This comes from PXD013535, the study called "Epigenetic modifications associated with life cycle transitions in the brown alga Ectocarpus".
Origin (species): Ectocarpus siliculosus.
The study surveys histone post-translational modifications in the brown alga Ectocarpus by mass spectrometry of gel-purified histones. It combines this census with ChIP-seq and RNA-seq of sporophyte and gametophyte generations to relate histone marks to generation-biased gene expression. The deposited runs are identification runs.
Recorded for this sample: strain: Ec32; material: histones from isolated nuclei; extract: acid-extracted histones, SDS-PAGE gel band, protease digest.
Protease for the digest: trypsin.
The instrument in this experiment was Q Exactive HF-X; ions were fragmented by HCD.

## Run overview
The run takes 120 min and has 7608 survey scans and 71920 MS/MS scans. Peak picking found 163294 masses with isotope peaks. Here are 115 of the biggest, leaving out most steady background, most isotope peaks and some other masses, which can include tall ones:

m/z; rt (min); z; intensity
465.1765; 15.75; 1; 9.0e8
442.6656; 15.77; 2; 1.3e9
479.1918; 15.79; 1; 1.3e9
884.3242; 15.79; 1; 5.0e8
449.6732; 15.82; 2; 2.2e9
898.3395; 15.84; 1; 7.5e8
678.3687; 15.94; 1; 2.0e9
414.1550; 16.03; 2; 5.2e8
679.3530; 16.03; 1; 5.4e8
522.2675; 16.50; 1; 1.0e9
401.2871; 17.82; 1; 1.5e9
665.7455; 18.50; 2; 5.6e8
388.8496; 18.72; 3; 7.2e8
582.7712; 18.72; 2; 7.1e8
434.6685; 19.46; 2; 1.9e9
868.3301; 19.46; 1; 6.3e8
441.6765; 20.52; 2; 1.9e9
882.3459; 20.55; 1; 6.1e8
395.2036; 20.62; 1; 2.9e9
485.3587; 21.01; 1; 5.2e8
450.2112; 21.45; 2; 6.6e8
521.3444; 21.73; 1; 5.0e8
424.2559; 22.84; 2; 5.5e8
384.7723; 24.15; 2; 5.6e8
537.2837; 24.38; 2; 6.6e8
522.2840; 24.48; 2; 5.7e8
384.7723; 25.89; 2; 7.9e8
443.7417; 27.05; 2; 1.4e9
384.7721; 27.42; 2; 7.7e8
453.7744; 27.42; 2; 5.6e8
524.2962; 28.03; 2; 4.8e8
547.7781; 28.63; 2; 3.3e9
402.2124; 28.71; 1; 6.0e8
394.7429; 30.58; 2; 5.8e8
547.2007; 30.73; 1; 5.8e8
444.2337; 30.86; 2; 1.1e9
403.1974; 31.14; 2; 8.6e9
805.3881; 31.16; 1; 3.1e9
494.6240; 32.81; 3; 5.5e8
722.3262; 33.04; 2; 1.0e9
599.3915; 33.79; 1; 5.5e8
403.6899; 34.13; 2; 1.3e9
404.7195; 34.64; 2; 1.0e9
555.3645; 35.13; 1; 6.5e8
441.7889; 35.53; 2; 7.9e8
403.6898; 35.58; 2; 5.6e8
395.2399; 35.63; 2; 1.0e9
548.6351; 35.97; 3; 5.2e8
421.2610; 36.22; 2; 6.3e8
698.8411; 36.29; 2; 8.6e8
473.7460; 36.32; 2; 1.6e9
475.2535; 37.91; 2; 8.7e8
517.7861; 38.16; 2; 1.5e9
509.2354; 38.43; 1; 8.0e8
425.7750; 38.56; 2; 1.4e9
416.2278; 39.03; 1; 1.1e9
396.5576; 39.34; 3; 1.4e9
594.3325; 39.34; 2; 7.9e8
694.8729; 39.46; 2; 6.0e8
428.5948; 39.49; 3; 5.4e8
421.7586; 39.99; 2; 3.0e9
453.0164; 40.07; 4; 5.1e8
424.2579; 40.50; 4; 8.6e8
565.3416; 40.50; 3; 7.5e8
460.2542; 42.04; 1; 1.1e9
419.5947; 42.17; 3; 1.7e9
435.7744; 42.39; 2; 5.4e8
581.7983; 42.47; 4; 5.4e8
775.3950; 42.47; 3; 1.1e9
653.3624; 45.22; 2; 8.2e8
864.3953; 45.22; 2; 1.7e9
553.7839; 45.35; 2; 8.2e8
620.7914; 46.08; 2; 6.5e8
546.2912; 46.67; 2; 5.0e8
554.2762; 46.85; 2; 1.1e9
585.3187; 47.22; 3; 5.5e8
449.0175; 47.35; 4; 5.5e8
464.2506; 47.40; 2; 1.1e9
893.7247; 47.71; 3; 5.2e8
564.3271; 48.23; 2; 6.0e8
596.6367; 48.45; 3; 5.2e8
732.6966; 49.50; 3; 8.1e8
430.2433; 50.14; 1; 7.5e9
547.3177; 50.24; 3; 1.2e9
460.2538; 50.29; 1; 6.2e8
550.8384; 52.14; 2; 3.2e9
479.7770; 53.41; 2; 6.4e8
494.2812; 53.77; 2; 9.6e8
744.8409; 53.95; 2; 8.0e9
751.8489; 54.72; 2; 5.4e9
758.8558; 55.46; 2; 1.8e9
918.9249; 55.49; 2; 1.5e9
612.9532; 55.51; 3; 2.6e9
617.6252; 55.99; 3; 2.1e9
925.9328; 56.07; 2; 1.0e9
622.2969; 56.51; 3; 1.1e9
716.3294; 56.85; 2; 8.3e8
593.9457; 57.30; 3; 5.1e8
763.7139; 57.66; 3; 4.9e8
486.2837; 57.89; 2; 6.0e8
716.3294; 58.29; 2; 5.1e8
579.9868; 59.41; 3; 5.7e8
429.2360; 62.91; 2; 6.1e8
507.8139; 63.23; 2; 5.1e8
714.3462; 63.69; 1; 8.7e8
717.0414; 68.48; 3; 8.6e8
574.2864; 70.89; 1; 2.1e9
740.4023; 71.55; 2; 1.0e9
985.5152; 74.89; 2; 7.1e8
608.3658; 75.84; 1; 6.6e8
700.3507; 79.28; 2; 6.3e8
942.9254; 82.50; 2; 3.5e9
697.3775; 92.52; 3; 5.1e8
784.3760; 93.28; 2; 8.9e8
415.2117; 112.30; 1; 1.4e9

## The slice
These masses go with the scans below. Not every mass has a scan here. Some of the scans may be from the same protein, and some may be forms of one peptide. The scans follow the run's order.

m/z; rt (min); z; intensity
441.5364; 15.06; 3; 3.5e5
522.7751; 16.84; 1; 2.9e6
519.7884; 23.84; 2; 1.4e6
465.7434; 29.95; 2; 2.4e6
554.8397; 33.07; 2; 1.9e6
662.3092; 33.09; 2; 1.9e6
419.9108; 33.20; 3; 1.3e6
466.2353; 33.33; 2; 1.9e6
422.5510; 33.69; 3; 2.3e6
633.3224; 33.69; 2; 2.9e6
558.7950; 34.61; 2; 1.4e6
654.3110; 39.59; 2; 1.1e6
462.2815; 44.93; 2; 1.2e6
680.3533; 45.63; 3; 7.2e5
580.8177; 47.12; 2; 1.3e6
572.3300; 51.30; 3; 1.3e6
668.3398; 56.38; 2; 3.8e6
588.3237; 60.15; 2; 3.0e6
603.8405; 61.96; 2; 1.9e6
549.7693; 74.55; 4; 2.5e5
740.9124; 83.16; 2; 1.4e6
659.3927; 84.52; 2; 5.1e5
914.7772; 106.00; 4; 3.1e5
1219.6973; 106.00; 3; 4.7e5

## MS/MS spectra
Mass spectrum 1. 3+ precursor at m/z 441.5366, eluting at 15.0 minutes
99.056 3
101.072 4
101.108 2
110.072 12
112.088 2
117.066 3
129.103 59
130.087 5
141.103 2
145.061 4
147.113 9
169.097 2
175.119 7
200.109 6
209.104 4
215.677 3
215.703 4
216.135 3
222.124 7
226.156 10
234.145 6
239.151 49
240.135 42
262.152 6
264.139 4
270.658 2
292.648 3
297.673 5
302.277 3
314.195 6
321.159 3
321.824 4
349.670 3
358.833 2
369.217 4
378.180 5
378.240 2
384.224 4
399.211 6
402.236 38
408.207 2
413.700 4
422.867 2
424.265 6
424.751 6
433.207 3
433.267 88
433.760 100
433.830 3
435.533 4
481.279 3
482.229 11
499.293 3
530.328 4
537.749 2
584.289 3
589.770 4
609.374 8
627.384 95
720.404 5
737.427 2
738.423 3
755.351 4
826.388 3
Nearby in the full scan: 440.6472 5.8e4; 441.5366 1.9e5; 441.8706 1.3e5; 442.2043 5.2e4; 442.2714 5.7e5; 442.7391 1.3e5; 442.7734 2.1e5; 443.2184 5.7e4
Assigned peaks: [(175.119, "y1+ +R"), (262.152, "y2+ +S"), (399.211, "y3+ +H"), (200.109, "y3++"), (264.139, "y5++ +GA"), (584.289, "y6+ +G"), (292.648, "y6++"), (321.159, "y7++ +G"), (349.670, "y8++ +G"), (755.351, "y9+ +G"), (378.180, "y9++"), (826.388, "y10+ +A"), (413.700, "y10++"), (482.229, "y11++ +H"), (589.770, "y13++ +SQ"), (145.061, "b2+ +GS"), (537.749, "y12-NH3++"), (117.066, "a2+"), (435.533, "precursor-H2O+++"), (101.072, "Q immonium"), (110.072, "H immonium"), (112.088, "R-NH3 immonium")]
Top candidate: GSSQHAGGGGGAHSR
Estimated confidence: fairly confident, 90%

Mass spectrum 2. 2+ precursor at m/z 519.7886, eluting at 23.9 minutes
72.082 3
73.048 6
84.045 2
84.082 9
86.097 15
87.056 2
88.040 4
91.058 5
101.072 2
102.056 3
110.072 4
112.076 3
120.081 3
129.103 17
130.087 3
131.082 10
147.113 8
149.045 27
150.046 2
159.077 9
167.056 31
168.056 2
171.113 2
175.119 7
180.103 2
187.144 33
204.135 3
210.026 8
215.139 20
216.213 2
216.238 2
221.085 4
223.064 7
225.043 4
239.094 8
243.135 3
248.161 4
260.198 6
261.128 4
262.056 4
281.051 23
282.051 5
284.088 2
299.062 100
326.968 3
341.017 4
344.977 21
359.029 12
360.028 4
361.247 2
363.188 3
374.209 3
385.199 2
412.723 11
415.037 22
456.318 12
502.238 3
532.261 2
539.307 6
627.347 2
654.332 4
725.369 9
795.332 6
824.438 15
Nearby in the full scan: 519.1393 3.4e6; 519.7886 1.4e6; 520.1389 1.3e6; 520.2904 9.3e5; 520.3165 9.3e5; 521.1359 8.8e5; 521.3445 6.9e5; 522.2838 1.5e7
Assigned peaks: [(175.119, "y1+ +R"), (539.307, "y4+ +HVQ"), (654.332, "y5+ +D"), (725.369, "y6+ +A"), (363.188, "y6++"), (824.438, "y7+ +V"), (412.723, "y7++"), (215.139, "b2+ +TI"), (187.144, "a2+"), (72.082, "V immonium"), (84.045, "Q-NH3 immonium"), (86.097, "L/I immonium"), (88.040, "D immonium"), (101.072, "Q immonium"), (110.072, "H immonium")]
Top candidate: TIVADHVQR
Estimated confidence: confident, 99%

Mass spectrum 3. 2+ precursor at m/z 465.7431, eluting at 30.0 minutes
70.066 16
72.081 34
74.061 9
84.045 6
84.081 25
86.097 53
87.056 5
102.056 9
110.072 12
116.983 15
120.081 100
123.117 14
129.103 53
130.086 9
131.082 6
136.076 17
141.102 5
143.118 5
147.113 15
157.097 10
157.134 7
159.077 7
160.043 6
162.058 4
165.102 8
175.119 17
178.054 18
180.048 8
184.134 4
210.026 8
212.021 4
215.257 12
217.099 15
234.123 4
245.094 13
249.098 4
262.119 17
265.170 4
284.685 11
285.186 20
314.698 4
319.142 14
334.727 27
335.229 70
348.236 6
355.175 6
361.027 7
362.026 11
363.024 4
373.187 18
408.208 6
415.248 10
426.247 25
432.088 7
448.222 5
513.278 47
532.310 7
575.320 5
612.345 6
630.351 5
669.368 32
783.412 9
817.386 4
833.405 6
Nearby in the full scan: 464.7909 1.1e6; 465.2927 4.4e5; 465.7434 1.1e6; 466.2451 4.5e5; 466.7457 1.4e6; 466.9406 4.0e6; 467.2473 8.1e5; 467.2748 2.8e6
Assigned peaks: [(175.119, "y1+ +R"), (426.247, "y4+ +PGP"), (513.278, "y5+ +S"), (612.345, "y6+ +V"), (669.368, "y7+ +G"), (783.412, "y8+ +N"), (262.119, "b2+ +FN"), (319.142, "b3+ +G"), (245.094, "b2-NH3+"), (234.123, "a2+"), (70.066, "P immonium"), (72.081, "V immonium"), (87.056, "N immonium"), (120.081, "F immonium")]
Top candidate: FNGVSPGPR
Estimated confidence: confident, 99%

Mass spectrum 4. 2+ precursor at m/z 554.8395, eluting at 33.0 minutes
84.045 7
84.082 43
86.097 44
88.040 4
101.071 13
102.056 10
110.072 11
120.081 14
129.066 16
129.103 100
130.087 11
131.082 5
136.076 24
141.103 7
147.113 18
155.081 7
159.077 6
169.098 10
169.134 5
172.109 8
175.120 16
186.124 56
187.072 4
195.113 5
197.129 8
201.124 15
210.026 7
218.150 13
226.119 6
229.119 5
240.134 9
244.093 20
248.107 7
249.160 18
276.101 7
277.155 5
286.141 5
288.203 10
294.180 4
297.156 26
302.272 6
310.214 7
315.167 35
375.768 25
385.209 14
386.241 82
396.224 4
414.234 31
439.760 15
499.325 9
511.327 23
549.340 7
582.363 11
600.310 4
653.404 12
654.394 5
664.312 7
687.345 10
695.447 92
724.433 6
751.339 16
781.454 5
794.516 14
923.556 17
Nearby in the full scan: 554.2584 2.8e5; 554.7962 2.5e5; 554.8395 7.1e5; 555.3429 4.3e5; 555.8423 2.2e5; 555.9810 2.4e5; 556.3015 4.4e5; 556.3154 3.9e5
Assigned peaks: [(147.113, "y1+ +K"), (218.150, "y2+ +A"), (386.241, "y4+ +PA"), (499.325, "y5+ +L"), (695.447, "y7+ +PV"), (794.516, "y8+ +V"), (923.556, "y9+ +E"), (186.124, "b2+ +GK"), (315.167, "b3+ +E"), (414.234, "b4+ +V"), (129.103, "y1-H2O+"), (130.087, "y1-NH3+"), (201.124, "y2-NH3+"), (169.098, "b2-NH3+"), (297.156, "b3-H2O+"), (396.224, "b4-H2O+"), (169.134, "int VP-CO"), (197.129, "int VP"), (229.119, "int EV"), (240.134, "int PAA"), (310.214, "int PVL"), (549.340, "int PVLPAA"), (84.045, "E-H2O immonium"), (84.082, "K-NH3 immonium"), (86.097, "L/I immonium"), (102.056, "E immonium")]
Top candidate: GKEVPVLPAAK
Estimated confidence: confident, 99%

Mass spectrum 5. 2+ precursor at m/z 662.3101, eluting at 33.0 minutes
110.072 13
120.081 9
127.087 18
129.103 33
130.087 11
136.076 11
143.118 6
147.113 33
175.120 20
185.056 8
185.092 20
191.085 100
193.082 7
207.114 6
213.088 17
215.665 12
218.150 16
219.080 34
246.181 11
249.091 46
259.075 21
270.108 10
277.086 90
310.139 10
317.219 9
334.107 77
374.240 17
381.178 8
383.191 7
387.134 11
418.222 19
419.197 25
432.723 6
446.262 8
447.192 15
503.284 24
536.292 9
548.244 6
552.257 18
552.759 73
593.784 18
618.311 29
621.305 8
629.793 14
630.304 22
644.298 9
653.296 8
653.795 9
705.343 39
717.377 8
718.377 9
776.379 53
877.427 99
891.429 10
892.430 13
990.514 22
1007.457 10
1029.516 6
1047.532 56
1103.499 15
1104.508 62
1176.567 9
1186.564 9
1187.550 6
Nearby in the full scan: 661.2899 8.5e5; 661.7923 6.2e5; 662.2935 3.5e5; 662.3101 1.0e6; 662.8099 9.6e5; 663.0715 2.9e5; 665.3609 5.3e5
Assigned peaks: [(147.113, "y1+ +K"), (246.181, "y2+ +V"), (317.219, "y3+ +A"), (374.240, "y4+ +G"), (503.284, "y5+ +E"), (618.311, "y6+ +D"), (705.343, "y7+ +S"), (776.379, "y8+ +A"), (877.427, "y9+ +T"), (990.514, "y10+ +L"), (1047.532, "y11+ +G"), (1176.567, "y12+ +E"), (277.086, "b2+ +M[Oxidation]E"), (334.107, "b3+ +G"), (447.192, "b4+ +L"), (548.244, "b5+ +T"), (129.103, "y1-H2O+"), (130.087, "y1-NH3+"), (1029.516, "y11-H2O+"), (213.088, "b2-CH4SO+"), (259.075, "b2-H2O+"), (270.108, "b3-CH4SO+"), (383.191, "b4-CH4SO+"), (249.091, "a2+"), (419.197, "a4+"), (653.795, "precursor-NH3++")]
Top candidate: M[Oxidation]EGLTASDEGAVK
Estimated confidence: confident, 99%

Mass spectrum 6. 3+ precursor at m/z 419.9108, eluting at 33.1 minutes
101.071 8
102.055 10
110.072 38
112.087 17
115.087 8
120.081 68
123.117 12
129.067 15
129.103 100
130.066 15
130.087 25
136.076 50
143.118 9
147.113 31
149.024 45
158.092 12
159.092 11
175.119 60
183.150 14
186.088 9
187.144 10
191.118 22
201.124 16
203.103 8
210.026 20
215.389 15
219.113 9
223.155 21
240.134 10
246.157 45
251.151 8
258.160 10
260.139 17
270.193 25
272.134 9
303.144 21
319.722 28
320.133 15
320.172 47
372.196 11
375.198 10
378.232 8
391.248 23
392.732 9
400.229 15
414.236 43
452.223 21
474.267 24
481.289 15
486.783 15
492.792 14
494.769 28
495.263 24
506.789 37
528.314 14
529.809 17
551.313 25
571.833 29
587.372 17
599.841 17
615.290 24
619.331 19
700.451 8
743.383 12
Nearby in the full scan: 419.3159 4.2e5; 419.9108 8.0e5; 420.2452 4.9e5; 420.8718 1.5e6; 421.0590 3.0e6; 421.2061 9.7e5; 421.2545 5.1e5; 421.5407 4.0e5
Assigned peaks: [(175.119, "y1+ +R"), (246.157, "y2+ +A"), (375.198, "y3+ +E"), (474.267, "y4+ +V"), (494.769, "y8++"), (551.313, "y9++ +L"), (270.193, "b2+ +RL"), (481.289, "b4+ +PN"), (392.732, "b6++ +FR"), (506.789, "b8++ +VE"), (158.092, "y1-NH3+"), (414.236, "precursor-NH3+++"), (743.383, "int PNFRVE"), (102.055, "E immonium"), (112.087, "R-NH3 immonium"), (120.081, "F immonium")]
Top candidate: RLPNFRVEAR
Estimated confidence: confident, 99%

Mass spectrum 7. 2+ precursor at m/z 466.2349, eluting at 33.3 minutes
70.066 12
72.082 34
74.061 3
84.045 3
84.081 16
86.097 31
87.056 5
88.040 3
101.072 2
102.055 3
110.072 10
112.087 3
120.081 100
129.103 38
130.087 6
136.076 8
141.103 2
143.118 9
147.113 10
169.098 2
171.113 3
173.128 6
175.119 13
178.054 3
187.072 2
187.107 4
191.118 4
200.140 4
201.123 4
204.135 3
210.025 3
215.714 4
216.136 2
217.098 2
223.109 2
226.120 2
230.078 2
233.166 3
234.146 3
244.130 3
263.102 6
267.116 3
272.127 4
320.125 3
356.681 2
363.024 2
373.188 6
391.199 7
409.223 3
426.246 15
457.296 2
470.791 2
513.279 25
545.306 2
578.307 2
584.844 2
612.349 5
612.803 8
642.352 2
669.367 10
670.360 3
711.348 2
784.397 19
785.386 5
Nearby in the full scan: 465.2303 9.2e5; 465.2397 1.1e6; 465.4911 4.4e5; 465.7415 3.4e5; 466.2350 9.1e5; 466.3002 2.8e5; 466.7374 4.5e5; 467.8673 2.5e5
Against scan 3, the neutral mass is about 0.98 Da heavier. Shared peaks include scan 3's y1+, y4+, y5+, y6+ and y7+. Shifted by that mass: that scan's b2+ to 263.102, b3+ to 320.125, y8+ to 784.397.
Assigned peaks: [(175.119, "y1+ +R"), (426.246, "y4+ +PGP"), (513.279, "y5+ +S"), (612.349, "y6+ +V"), (669.367, "y7+ +G"), (784.397, "y8+ +N[Deamidated]"), (263.102, "b2+ +FN[Deamidated]"), (320.125, "b3+ +G"), (409.223, "y4-NH3+"), (169.098, "int VS-H2O"), (187.107, "int VS"), (226.120, "int GVS-H2O"), (244.130, "int GVS"), (272.127, "int N[Deamidated]GV"), (70.066, "P immonium"), (72.082, "V immonium"), (112.087, "R-NH3 immonium"), (120.081, "F immonium")]
Top candidate: FN[Deamidated]GVSPGPR
Estimated confidence: confident, 99%

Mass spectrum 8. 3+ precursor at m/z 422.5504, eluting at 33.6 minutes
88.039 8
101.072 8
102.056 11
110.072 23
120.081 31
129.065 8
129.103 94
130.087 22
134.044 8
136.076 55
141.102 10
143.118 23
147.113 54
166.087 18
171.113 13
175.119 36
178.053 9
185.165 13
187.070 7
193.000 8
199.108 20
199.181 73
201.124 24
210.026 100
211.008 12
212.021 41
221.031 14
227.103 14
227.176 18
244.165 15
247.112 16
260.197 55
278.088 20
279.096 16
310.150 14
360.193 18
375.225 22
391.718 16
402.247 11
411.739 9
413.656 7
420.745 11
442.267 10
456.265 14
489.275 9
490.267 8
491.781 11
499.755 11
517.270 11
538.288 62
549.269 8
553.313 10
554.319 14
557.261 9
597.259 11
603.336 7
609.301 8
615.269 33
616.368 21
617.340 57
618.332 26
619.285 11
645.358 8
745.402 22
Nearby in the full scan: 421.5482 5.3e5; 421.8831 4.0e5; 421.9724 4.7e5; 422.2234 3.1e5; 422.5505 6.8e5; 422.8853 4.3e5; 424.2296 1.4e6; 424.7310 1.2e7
Assigned peaks: [(147.113, "y1+ +K"), (260.197, "y2+ +L"), (375.225, "y3+ +D"), (538.288, "y4+ +Y"), (615.269, "b7+"), (129.103, "y1-H2O+"), (130.087, "y1-NH3+"), (597.259, "b7-H2O+"), (88.039, "D immonium"), (102.056, "E immonium"), (136.076, "Y immonium")]
Top candidate: KEGEGGGLYDLK
Estimated confidence: fairly confident, 90%

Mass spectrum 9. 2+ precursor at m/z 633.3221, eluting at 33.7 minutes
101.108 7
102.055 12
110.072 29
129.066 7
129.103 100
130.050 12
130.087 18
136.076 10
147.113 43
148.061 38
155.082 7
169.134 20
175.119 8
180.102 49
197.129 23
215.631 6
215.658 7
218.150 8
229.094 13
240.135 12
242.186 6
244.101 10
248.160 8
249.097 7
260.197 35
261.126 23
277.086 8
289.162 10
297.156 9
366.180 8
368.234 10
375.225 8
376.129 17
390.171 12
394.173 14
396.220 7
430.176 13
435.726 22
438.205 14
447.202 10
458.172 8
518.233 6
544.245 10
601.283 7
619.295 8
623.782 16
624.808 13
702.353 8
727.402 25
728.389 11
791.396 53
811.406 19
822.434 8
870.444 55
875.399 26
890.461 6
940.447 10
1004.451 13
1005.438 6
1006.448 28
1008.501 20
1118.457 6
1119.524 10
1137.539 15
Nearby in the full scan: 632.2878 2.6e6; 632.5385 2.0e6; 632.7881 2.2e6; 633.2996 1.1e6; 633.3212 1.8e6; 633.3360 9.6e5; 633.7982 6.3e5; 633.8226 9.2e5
Same neutral mass as scan 8, in a different charge state and at about the same time. The peaks in common include scan 8's y1+, y2+ and y3+.
Assigned peaks: [(147.113, "y1+ +K"), (260.197, "y2+ +L"), (375.225, "y3+ +D"), (822.434, "y8+"), (1008.501, "y10+ +GE"), (1137.539, "y11+ +E"), (1006.448, "b10+"), (1119.524, "b11+ +L"), (129.103, "y1-H2O+"), (130.087, "y1-NH3+"), (242.186, "y2-H2O+"), (240.135, "b2-H2O+"), (297.156, "b3-H2O+"), (101.108, "a1+"), (624.808, "precursor-NH3++"), (102.055, "E immonium"), (136.076, "Y immonium")]
Top candidate: KEGEGGGLYDLK
Estimated confidence: confident, 99%
Likely also present: GGNM[Oxidation]VPAM[Oxidation]IDTK, charge 2, m/z 633.30; its peaks: b3+ 229.094, y2+ 248.160, b4+ 376.129, y7+ 791.396, y8+ 890.461

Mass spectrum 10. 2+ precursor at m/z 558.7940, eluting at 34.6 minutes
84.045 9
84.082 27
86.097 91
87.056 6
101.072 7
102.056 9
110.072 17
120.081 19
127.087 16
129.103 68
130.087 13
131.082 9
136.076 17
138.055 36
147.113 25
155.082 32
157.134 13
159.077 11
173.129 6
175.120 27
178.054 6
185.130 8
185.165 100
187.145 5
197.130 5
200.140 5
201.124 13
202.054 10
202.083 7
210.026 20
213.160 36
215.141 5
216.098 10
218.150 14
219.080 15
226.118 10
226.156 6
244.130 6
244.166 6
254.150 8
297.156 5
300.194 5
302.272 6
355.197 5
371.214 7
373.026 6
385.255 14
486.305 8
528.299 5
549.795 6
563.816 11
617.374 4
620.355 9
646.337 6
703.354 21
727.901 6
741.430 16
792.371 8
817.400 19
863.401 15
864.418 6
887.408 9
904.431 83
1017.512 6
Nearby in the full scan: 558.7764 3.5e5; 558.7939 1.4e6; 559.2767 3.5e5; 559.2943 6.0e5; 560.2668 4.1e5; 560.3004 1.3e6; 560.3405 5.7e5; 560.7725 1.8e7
Assigned peaks: [(175.120, "y1+ +R"), (385.255, "y3+ +PL"), (486.305, "y4+ +T"), (646.337, "y5+ +C[Carbamidomethyl]"), (703.354, "y6+ +G"), (817.400, "y7+ +N"), (904.431, "y8+ +S"), (1017.512, "y9+ +L"), (213.160, "b2+ +VL"), (300.194, "b3+ +S"), (887.408, "y8-NH3+"), (185.165, "a2+"), (549.795, "precursor-H2O++"), (173.129, "int LS-CO"), (201.124, "int LS"), (202.083, "int SN"), (86.097, "L/I immonium"), (87.056, "N immonium")]
Top candidate: VLSNGC[Carbamidomethyl]TPLR
Estimated confidence: confident, 99%

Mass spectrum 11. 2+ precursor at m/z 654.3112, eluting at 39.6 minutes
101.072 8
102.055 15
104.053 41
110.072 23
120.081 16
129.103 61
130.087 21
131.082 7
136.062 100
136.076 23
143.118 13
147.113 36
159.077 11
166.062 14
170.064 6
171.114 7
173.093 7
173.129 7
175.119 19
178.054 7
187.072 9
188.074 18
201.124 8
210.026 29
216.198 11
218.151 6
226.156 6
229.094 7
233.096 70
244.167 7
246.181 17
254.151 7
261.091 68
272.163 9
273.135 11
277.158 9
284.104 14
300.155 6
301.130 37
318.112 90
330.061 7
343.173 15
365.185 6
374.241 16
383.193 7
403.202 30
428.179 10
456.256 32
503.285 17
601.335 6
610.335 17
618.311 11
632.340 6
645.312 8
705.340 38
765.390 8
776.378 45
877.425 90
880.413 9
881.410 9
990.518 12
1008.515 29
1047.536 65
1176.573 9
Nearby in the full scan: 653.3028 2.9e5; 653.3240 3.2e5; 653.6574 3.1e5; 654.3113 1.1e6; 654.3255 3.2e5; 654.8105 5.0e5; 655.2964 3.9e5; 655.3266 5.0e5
Against scan 5, this peptide measures about 16.00 Da lighter. Recurring here: scan 5's y5+, y6+, y7+, y8+, y9+, y10+, y11+ and y12+. Moved by the same mass: that scan's b2+ to 261.091, b3+ to 318.112.
Assigned peaks: [(147.113, "y1+ +K"), (246.181, "y2+ +V"), (374.241, "y4+ +GA"), (503.285, "y5+ +E"), (618.311, "y6+ +D"), (705.340, "y7+ +S"), (776.378, "y8+ +A"), (877.425, "y9+ +T"), (990.518, "y10+ +L"), (1047.536, "y11+ +G"), (1176.573, "y12+ +E"), (261.091, "b2+ +ME"), (318.112, "b3+ +G"), (129.103, "y1-H2O+"), (130.087, "y1-NH3+"), (233.096, "a2+"), (645.312, "precursor-H2O++"), (131.082, "int AS-CO"), (143.118, "int GL-CO"), (159.077, "int AS"), (171.114, "int GL"), (173.093, "int TA"), (187.072, "int EG"), (254.151, "int GLT-H2O"), (272.163, "int GLT"), (300.155, "int EGL"), (102.055, "E immonium"), (104.053, "M immonium")]
Top candidate: MEGLTASDEGAVK
Estimated confidence: confident, 99%

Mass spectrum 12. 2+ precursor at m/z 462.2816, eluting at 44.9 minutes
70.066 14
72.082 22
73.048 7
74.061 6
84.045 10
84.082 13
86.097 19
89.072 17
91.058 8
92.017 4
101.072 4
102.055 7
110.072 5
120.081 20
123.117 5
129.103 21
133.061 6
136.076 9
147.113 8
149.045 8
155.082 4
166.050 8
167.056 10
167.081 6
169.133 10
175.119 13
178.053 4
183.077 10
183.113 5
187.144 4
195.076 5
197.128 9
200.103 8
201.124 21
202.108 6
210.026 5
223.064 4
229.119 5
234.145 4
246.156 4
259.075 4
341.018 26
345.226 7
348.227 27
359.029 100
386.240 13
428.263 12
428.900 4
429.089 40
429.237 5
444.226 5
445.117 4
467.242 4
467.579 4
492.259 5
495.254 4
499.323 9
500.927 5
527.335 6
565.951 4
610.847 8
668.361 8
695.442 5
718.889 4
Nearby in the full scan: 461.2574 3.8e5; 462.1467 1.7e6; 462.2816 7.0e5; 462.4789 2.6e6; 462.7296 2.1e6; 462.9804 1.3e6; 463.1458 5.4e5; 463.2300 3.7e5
Relative to scan 4, the neutral mass is about 185.12 Da lighter. Recurring here: scan 4's y1+, y4+, y5+ and y7+. Moved by the same mass: that scan's b4+ to 229.119 (b2+ here).
Assigned peaks: [(147.113, "y1+ +K"), (386.240, "y4+ +PAA"), (499.323, "y5+ +L"), (695.442, "y7+ +PV"), (348.227, "y7++"), (229.119, "b2+ +EV"), (129.103, "y1-H2O+"), (102.055, "a1+"), (201.124, "a2+"), (70.066, "P immonium"), (72.082, "V immonium"), (84.045, "E-H2O immonium"), (84.082, "K-NH3 immonium"), (86.097, "L/I immonium")]
Top candidate: EVPVLPAAK
Estimated confidence: confident, 98%

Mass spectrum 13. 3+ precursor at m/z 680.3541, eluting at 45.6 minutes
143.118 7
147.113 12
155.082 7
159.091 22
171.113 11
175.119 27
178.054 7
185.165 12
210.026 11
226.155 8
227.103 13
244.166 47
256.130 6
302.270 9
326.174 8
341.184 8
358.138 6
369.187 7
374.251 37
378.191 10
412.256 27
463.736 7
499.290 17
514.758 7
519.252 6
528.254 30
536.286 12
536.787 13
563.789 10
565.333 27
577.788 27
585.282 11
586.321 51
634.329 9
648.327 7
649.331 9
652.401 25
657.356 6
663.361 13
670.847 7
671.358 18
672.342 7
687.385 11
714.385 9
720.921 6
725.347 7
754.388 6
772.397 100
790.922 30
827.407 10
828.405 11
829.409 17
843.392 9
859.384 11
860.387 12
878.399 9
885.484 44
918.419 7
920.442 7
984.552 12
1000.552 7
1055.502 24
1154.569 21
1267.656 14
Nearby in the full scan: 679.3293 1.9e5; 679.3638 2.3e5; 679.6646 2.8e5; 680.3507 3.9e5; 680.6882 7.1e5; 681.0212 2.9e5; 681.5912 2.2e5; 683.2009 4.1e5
Assigned peaks: [(147.113, "y1+ +K"), (244.166, "y2+ +P"), (412.256, "y4+ +PA"), (499.290, "y5+ +S"), (586.321, "y6+ +S"), (885.484, "y8+ +LW"), (984.552, "y9+ +V"), (657.356, "b6+"), (829.409, "b8+ +DG"), (463.736, "b9++ +P"), (1055.502, "b10+ +E"), (528.254, "b10++"), (1154.569, "b11+ +V"), (577.788, "b11++"), (1267.656, "b12+ +L"), (634.329, "b12++"), (226.155, "y2-H2O+"), (378.191, "y7-NH3++"), (519.252, "b10-H2O++"), (155.082, "int GP"), (227.103, "int PE"), (256.130, "int SPA"), (326.174, "int PEV"), (159.091, "W immonium")]
Top candidate: KKVEGDDGPEVLWSSPAPK
Estimated confidence: fairly confident, 95%

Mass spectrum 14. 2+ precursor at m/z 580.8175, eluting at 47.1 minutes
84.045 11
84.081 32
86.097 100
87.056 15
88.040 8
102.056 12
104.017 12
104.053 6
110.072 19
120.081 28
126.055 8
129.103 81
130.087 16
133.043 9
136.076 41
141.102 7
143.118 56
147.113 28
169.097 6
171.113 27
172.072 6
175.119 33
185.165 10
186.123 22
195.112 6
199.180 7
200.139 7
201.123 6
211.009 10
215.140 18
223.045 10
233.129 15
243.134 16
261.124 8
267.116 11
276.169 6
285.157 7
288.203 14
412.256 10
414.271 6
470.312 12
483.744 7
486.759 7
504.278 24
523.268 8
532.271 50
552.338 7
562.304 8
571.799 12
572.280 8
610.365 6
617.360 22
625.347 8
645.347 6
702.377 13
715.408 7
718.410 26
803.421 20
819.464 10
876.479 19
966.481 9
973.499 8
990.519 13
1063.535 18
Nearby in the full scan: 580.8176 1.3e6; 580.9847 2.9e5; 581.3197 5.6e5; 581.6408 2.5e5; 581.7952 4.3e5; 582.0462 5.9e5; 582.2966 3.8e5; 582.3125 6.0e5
Assigned peaks: [(175.119, "y1+ +R"), (288.203, "y2+ +L"), (504.278, "y4+ +SE"), (617.360, "y5+ +I"), (718.410, "y6+ +T"), (819.464, "y7+ +T"), (876.479, "y8+ +G"), (990.519, "y9+ +N"), (171.113, "b2+ +GL"), (285.157, "b3+ +N"), (973.499, "y9-NH3+"), (486.759, "y9-H2O++"), (143.118, "a2+"), (84.045, "E-H2O immonium"), (86.097, "L/I immonium"), (87.056, "N immonium"), (102.056, "E immonium")]
Top candidate: GLNGTTISELR
Estimated confidence: confident, 99%

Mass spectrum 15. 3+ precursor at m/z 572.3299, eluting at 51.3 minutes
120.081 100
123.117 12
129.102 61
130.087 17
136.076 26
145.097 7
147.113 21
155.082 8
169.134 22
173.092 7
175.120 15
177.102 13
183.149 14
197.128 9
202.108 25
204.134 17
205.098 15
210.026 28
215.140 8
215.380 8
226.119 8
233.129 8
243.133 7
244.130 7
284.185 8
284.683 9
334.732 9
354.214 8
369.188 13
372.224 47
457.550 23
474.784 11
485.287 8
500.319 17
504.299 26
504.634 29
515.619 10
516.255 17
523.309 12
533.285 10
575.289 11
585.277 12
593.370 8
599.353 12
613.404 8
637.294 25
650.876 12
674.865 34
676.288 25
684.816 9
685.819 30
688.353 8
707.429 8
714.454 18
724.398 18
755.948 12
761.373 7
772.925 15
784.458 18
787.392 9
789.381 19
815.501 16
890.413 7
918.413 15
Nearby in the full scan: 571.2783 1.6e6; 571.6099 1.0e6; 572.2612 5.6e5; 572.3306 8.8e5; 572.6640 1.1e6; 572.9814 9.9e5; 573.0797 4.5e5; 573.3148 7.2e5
Assigned peaks: [(147.113, "y1+ +K"), (372.224, "y4+ +PGA"), (500.319, "y5+ +K"), (613.404, "y6+ +I"), (714.454, "y7+ +T"), (815.501, "y8+ +T"), (593.370, "y11++ +KEL"), (650.876, "y12++ +D"), (707.429, "y13++ +L"), (755.948, "y14++ +P"), (504.299, "y14+++"), (784.458, "y15++ +G"), (523.309, "y15+++"), (205.098, "b2+ +FG"), (787.392, "b7+"), (129.102, "y1-H2O+"), (130.087, "y1-NH3+"), (354.214, "y4-H2O+"), (177.102, "a2+"), (226.119, "int PGA"), (120.081, "F immonium"), (504.634, "y14+++ isotope")]
Top candidate: FGPLDKELTTIKPGAK
Estimated confidence: confident, 99%

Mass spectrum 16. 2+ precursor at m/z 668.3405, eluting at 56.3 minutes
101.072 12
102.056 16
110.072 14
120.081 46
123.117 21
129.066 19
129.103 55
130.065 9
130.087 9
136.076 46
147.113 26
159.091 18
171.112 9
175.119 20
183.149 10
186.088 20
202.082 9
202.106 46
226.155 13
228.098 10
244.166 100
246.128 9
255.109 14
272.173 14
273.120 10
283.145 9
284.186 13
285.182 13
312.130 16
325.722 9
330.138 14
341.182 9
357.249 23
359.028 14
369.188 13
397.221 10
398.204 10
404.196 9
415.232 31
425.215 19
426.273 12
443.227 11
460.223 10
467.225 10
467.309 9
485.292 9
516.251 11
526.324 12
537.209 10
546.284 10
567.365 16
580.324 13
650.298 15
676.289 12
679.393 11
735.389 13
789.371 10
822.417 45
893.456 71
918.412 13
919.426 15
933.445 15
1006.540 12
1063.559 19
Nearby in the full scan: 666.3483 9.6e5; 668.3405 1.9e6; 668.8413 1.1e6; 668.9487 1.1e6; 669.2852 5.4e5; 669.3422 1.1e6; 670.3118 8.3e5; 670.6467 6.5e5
Assigned peaks: [(147.113, "y1+ +K"), (244.166, "y2+ +P"), (357.249, "y3+ +L"), (735.389, "y6+ +C[Carbamidomethyl]AF"), (822.417, "y7+ +S"), (893.456, "y8+ +A"), (1006.540, "y9+ +L"), (1063.559, "y10+ +G"), (129.066, "b2+ +AG"), (186.088, "b3+ +G"), (273.120, "b4+ +S"), (330.138, "b5+ +G"), (443.227, "b6+ +L"), (129.103, "y1-H2O+"), (130.087, "y1-NH3+"), (226.155, "y2-H2O+"), (255.109, "b4-H2O+"), (312.130, "b5-H2O+"), (425.215, "b6-H2O+"), (101.072, "a2+"), (415.232, "a6+"), (171.112, "int GL"), (202.082, "int GGS"), (120.081, "F immonium")]
Top candidate: AGGSGLASC[Carbamidomethyl]AFLPK
Estimated confidence: confident, 99%

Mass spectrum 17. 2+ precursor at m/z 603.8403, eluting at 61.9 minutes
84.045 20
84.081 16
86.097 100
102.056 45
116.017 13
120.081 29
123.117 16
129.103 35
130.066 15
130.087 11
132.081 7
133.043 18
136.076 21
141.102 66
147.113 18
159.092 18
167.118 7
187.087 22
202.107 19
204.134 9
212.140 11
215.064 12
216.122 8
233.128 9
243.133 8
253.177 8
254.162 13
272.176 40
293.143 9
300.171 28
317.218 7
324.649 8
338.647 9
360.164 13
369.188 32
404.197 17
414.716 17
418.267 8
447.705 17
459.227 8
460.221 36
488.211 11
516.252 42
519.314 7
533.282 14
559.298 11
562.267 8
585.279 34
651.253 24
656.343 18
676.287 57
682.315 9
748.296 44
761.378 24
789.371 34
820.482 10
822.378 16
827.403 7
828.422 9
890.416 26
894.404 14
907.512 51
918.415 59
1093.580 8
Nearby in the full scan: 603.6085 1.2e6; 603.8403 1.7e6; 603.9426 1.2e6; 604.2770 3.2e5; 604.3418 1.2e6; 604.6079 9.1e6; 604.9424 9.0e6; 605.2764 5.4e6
Assigned peaks: [(147.113, "y1+ +K"), (204.134, "y2+ +G"), (317.218, "y3+ +L"), (418.267, "y4+ +T"), (519.314, "y5+ +T"), (820.482, "y8+ +STL"), (907.512, "y9+ +S"), (1093.580, "y10+ +W"), (300.171, "b2+ +LW"), (129.103, "y1-H2O+"), (130.087, "y1-NH3+"), (272.176, "a2+"), (84.081, "K-NH3 immonium"), (86.097, "L/I immonium"), (159.092, "W immonium")]
Top candidate: LWSSTLTTLGK
Estimated confidence: confident, 99%

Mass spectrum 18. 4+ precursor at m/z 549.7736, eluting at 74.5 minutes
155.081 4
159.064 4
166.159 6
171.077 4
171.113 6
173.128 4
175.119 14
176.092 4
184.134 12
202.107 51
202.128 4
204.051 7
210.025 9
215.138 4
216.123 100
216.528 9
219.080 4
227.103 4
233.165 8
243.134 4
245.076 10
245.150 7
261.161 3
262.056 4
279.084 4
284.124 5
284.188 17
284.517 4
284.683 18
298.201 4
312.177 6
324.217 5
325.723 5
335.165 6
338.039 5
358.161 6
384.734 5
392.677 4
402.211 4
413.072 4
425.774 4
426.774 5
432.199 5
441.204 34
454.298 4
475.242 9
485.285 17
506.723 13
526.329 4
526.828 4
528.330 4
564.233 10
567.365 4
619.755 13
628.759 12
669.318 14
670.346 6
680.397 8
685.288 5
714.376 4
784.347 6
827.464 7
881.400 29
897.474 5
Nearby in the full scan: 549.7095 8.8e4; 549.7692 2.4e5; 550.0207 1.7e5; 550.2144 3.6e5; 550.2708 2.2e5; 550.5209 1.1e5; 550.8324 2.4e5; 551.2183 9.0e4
Assigned peaks: [(175.119, "y1+ +R"), (312.177, "y2+ +H"), (475.242, "y3+ +Y"), (669.318, "y5+ +GH"), (335.165, "y5++"), (784.347, "y6+ +D"), (392.677, "y6++"), (881.400, "y7+ +P"), (441.204, "y7++"), (506.723, "y8++ +M"), (564.233, "y9++ +D"), (628.759, "y10++ +E"), (171.113, "b2+ +LG"), (454.298, "b5+ +LLG"), (680.397, "b7+ +PE"), (827.464, "b8+ +F"), (432.199, "y7-H2O++"), (619.755, "y10-H2O++"), (284.124, "int GPE"), (358.161, "int LED")]
Top candidate: LGLLGPEFLEDMPDGHYHR
Estimated confidence: fairly confident, 90%

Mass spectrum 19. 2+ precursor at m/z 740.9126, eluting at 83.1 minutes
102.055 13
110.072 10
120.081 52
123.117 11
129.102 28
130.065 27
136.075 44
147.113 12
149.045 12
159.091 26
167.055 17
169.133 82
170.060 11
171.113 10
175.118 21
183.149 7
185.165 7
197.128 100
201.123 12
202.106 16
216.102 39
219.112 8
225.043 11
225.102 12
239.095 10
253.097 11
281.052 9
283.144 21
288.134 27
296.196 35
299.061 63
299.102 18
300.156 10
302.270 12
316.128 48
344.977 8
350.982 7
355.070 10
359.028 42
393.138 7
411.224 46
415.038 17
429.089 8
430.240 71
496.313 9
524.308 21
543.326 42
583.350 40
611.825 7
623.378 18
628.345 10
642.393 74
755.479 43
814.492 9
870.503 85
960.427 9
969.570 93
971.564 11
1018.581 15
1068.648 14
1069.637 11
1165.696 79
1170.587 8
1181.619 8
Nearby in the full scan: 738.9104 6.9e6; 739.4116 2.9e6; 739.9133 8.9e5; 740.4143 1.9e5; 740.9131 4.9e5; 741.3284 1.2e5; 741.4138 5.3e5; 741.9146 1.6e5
Assigned peaks: [(175.118, "y1+ +R"), (430.240, "y4+ +PAS"), (543.326, "y5+ +I"), (642.393, "y6+ +V"), (755.479, "y7+ +I"), (870.503, "y8+ +D"), (969.570, "y9+ +V"), (1068.648, "y10+ +V"), (1165.696, "y11+ +P"), (583.350, "y11++"), (316.128, "b2+ +WE"), (288.134, "a2+"), (296.196, "int PVV"), (411.224, "int PVVD"), (524.308, "int PVVDI"), (623.378, "int PVVDIV"), (102.055, "E immonium"), (159.091, "W immonium")]
Top candidate: WEPVVDIVIPASR
Estimated confidence: confident, 99%

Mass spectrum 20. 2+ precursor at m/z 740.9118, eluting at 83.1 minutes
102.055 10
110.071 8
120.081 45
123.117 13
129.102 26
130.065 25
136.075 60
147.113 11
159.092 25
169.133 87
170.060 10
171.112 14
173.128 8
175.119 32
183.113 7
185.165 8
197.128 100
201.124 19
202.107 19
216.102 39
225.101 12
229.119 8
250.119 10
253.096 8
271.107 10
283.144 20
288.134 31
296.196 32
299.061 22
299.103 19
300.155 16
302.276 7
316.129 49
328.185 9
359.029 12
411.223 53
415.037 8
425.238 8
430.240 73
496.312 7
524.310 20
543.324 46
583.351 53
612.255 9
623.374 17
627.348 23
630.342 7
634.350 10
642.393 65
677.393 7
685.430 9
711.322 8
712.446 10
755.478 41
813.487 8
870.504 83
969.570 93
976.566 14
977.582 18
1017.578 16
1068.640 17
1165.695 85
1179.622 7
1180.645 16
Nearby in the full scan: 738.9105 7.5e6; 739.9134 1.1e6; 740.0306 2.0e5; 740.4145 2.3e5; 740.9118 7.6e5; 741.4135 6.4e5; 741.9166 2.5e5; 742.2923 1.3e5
The same precursor as scan 19 and at about the same time. The peaks in common include that scan's y5+, y6+, y7+, y8+, y9+, y10+, y11+ and y11++.
Assigned peaks: [(175.119, "y1+ +R"), (430.240, "y4+ +PAS"), (543.324, "y5+ +I"), (642.393, "y6+ +V"), (755.478, "y7+ +I"), (870.504, "y8+ +D"), (969.570, "y9+ +V"), (1068.640, "y10+ +V"), (1165.695, "y11+ +P"), (583.351, "y11++"), (316.129, "b2+ +WE"), (288.134, "a2+"), (169.133, "int PV-CO"), (197.128, "int PV"), (201.124, "int DI-CO"), (229.119, "int DI"), (296.196, "int PVV"), (328.185, "int VDI"), (411.223, "int PVVD"), (425.238, "int EPVV"), (524.310, "int PVVDI"), (623.374, "int PVVDIV"), (102.055, "E immonium"), (159.092, "W immonium")]
Top candidate: WEPVVDIVIPASR
Estimated confidence: confident, 99%

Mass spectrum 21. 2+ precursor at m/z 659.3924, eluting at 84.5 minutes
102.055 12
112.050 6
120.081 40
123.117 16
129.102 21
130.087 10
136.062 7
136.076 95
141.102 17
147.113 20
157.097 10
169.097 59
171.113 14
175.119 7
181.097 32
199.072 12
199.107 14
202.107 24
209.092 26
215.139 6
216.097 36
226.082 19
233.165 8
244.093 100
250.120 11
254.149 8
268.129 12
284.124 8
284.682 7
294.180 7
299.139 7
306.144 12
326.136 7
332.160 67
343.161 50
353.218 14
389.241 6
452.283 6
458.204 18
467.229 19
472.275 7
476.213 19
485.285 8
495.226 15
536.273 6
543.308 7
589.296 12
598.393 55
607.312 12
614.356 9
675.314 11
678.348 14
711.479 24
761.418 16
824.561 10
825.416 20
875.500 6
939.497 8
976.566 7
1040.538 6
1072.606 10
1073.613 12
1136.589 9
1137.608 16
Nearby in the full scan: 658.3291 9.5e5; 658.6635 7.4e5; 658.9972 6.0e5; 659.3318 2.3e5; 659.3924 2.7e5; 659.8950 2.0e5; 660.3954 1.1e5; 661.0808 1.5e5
Assigned peaks: [(147.113, "y1+ +K"), (598.393, "y6+"), (711.479, "y7+ +I"), (824.561, "y8+ +I"), (209.092, "b2+ +[Gln->pyro-Glu]-QP"), (306.144, "b3+ +P"), (607.312, "b6+ +STI"), (1072.606, "b11+"), (129.102, "y1-H2O+"), (130.087, "y1-NH3+"), (476.213, "b5-H2O+"), (589.296, "b6-H2O+"), (181.097, "a2+"), (254.149, "int PGV"), (353.218, "int PGVV"), (1073.613, "b11+ isotope")]
Top candidate: [Gln->pyro-Glu]-QPPSTIIPGVVVK
Estimated confidence: confident, 99%
Likely also present: NEVPAYYPTLFAAM[Oxidation]LEK, charge 3, m/z 658.33; its peaks: b2+ 244.093, b3+ 343.161, y3+ 389.241, y4+ 536.273, y6+ 678.348, y7+ 825.416

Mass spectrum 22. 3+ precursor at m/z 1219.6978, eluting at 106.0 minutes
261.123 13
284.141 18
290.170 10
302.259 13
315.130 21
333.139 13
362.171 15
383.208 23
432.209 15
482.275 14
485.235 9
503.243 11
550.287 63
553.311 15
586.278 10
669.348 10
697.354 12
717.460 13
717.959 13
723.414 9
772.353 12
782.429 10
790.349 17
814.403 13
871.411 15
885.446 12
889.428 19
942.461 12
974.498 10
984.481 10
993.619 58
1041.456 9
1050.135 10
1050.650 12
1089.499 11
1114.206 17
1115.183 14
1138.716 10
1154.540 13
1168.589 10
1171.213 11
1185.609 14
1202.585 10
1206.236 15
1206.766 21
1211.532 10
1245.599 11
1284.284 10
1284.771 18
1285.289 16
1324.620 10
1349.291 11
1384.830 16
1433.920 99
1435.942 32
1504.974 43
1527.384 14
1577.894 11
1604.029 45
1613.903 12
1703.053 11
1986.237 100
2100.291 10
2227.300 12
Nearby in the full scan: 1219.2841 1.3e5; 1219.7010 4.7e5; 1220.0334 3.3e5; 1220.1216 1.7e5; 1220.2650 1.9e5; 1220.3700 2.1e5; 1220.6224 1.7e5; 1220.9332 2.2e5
Assigned peaks: [(1138.716, "y11+"), (1433.920, "y14+ +PVV"), (717.460, "y14++"), (1504.974, "y15+ +A"), (1604.029, "y16+ +V"), (1986.237, "y19+ +PWV"), (993.619, "y19++"), (1114.206, "y22++ +GAL"), (1206.236, "y24++ +AL"), (1284.284, "y26++ +GV"), (333.139, "b4+"), (432.209, "b5+ +V"), (503.243, "b6+ +A"), (790.349, "b9+ +TGE"), (889.428, "b10+ +V"), (1089.499, "b12+ +AE"), (1245.599, "b14+ +GV"), (1050.650, "y10-NH3+"), (315.130, "b4-H2O+"), (485.235, "b6-H2O+"), (586.278, "b7-H2O+"), (772.353, "b9-H2O+"), (871.411, "b10-H2O+"), (942.461, "b11-H2O+"), (284.141, "int PW"), (383.208, "int PWV"), (482.275, "int PWVV"), (553.311, "int PWVVA"), (717.959, "y14++ isotope")]
Top candidate: SSSAVATGEVAEGVALGALPWVVAPVVALAALRPVISK at M+1
Estimated confidence: fairly confident, 90%

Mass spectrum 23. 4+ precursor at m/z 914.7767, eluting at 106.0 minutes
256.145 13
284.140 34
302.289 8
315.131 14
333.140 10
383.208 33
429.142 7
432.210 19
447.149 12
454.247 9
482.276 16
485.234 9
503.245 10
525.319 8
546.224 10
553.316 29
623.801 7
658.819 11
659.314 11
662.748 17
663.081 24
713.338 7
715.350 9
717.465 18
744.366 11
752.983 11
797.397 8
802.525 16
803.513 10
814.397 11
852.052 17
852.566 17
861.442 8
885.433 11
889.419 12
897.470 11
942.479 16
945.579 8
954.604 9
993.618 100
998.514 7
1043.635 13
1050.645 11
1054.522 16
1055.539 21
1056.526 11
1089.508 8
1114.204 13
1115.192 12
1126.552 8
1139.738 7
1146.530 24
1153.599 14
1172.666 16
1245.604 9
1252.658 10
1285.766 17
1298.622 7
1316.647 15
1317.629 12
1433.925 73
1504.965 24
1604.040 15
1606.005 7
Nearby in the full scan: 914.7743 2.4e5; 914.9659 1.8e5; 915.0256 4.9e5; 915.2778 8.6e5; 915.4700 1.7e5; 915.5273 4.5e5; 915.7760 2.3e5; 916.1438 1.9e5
Assigned peaks: [(954.604, "y9+"), (1433.925, "y14+"), (717.465, "y14++"), (1504.965, "y15+ +A"), (752.983, "y15++"), (1604.040, "y16+ +V"), (802.525, "y16++"), (852.052, "y17++ +V"), (993.618, "y19++ +PW"), (662.748, "y19+++"), (1114.204, "y22++ +GAL"), (333.140, "b4+"), (432.210, "b5+ +V"), (503.245, "b6+ +A"), (889.419, "b10+"), (1089.508, "b12+ +AE"), (1146.530, "b13+ +G"), (1245.604, "b14+ +V"), (1316.647, "b15+ +A"), (315.131, "b4-H2O+"), (485.234, "b6-H2O+"), (1298.622, "b15-H2O+"), (256.145, "int PW-CO"), (284.140, "int PW"), (383.208, "int PWV"), (482.276, "int PWVV"), (553.316, "int PWVVA"), (663.081, "y19+++ isotope")]
Top candidate: SSSAVATGEVAEGVALGALPWVVAPVVALAALRPVISK
Estimated confidence: fairly confident, 90%

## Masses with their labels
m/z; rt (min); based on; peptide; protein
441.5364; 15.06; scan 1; GSSQHAGGGGGAHSR; Poly(A) binding protein, cytoplasmic 4-like (D7FNP3)
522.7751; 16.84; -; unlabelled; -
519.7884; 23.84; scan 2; TIVADHVQR; PB1 domain-containing protein (D8LFK7)
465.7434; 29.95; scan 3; FNGVSPGPR; Poly(A) binding protein, cytoplasmic 4-like (D7FNP3)
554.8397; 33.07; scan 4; GKEVPVLPAAK; Uncharacterized protein (D7FML9)
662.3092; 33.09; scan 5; M[Oxidation]EGLTASDEGAVK; Uncharacterized protein (D8LTE0)
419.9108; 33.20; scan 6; RLPNFRVEAR; Uncharacterized protein (D7FML9)
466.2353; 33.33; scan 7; FN[Deamidated]GVSPGPR; Poly(A) binding protein, cytoplasmic 4-like (D7FNP3)
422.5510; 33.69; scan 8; KEGEGGGLYDLK; Uncharacterized protein (D7FML9)
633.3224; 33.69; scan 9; KEGEGGGLYDLK; Uncharacterized protein (D7FML9)
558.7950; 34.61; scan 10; VLSNGC[Carbamidomethyl]TPLR; Uncharacterized protein (D7FML9)
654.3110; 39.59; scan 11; MEGLTASDEGAVK; Uncharacterized protein (D8LTE0)
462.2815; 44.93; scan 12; EVPVLPAAK; Uncharacterized protein (D7FML9)
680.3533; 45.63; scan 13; KKVEGDDGPEVLWSSPAPK; Uncharacterized protein (D7FML9)
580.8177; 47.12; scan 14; GLNGTTISELR; Poly(A) binding protein, cytoplasmic 4-like (D7FNP3)
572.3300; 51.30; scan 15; FGPLDKELTTIKPGAK; Poly(A) binding protein, cytoplasmic 4-like (D7FNP3)
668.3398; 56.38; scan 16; AGGSGLASC[Carbamidomethyl]AFLPK; Uncharacterized protein (D7FML9)
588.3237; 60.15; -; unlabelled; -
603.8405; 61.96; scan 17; LWSSTLTTLGK; Uncharacterized protein (D7FML9)
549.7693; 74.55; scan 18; LGLLGPEFLEDMPDGHYHR; PB1 domain-containing protein (D8LFK7)
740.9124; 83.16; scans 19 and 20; WEPVVDIVIPASR; Poly(A) binding protein, cytoplasmic 4-like (D7FNP3)
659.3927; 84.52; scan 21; [Gln->pyro-Glu]-QPPSTIIPGVVVK; Uncharacterized protein (D7FML9)
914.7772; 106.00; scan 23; SSSAVATGEVAEGVALGALPWVVAPVVALAALRPVISK; Uncharacterized protein (D8LTE0)
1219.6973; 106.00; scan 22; SSSAVATGEVAEGVALGALPWVVAPVVALAALRPVISK at M+1; Uncharacterized protein (D8LTE0)

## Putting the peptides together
- Scans 1, 3, 7, 14, 15, 19 and 20: 5 peptides of Poly(A) binding protein, cytoplasmic 4-like (Esi_0018_0154, D7FNP3). These scans cover residues 309-324, 407-421, 458-479 and 506-516 of its 648 residues.
- Scans 2 and 18: 2 peptides of PB1 domain-containing protein (Esi_0015_0111, D8LFK7). These scans cover residues 247-255 and 286-304 of its 434 residues.
- Scans 4, 6, 8, 9, 10, 12, 13, 16, 17 and 21: 9 peptides of Uncharacterized protein (Esi_0017_0120, D7FML9). These scans cover residues 225-236, 265-301, 315-344 and 371-391 of its 414 residues.
- Scans 5, 11, 22 and 23: 2 peptides of Uncharacterized protein (Esi_0082_0080, D8LTE0). These scans cover residues 130-167 and 196-208 of its 375 residues.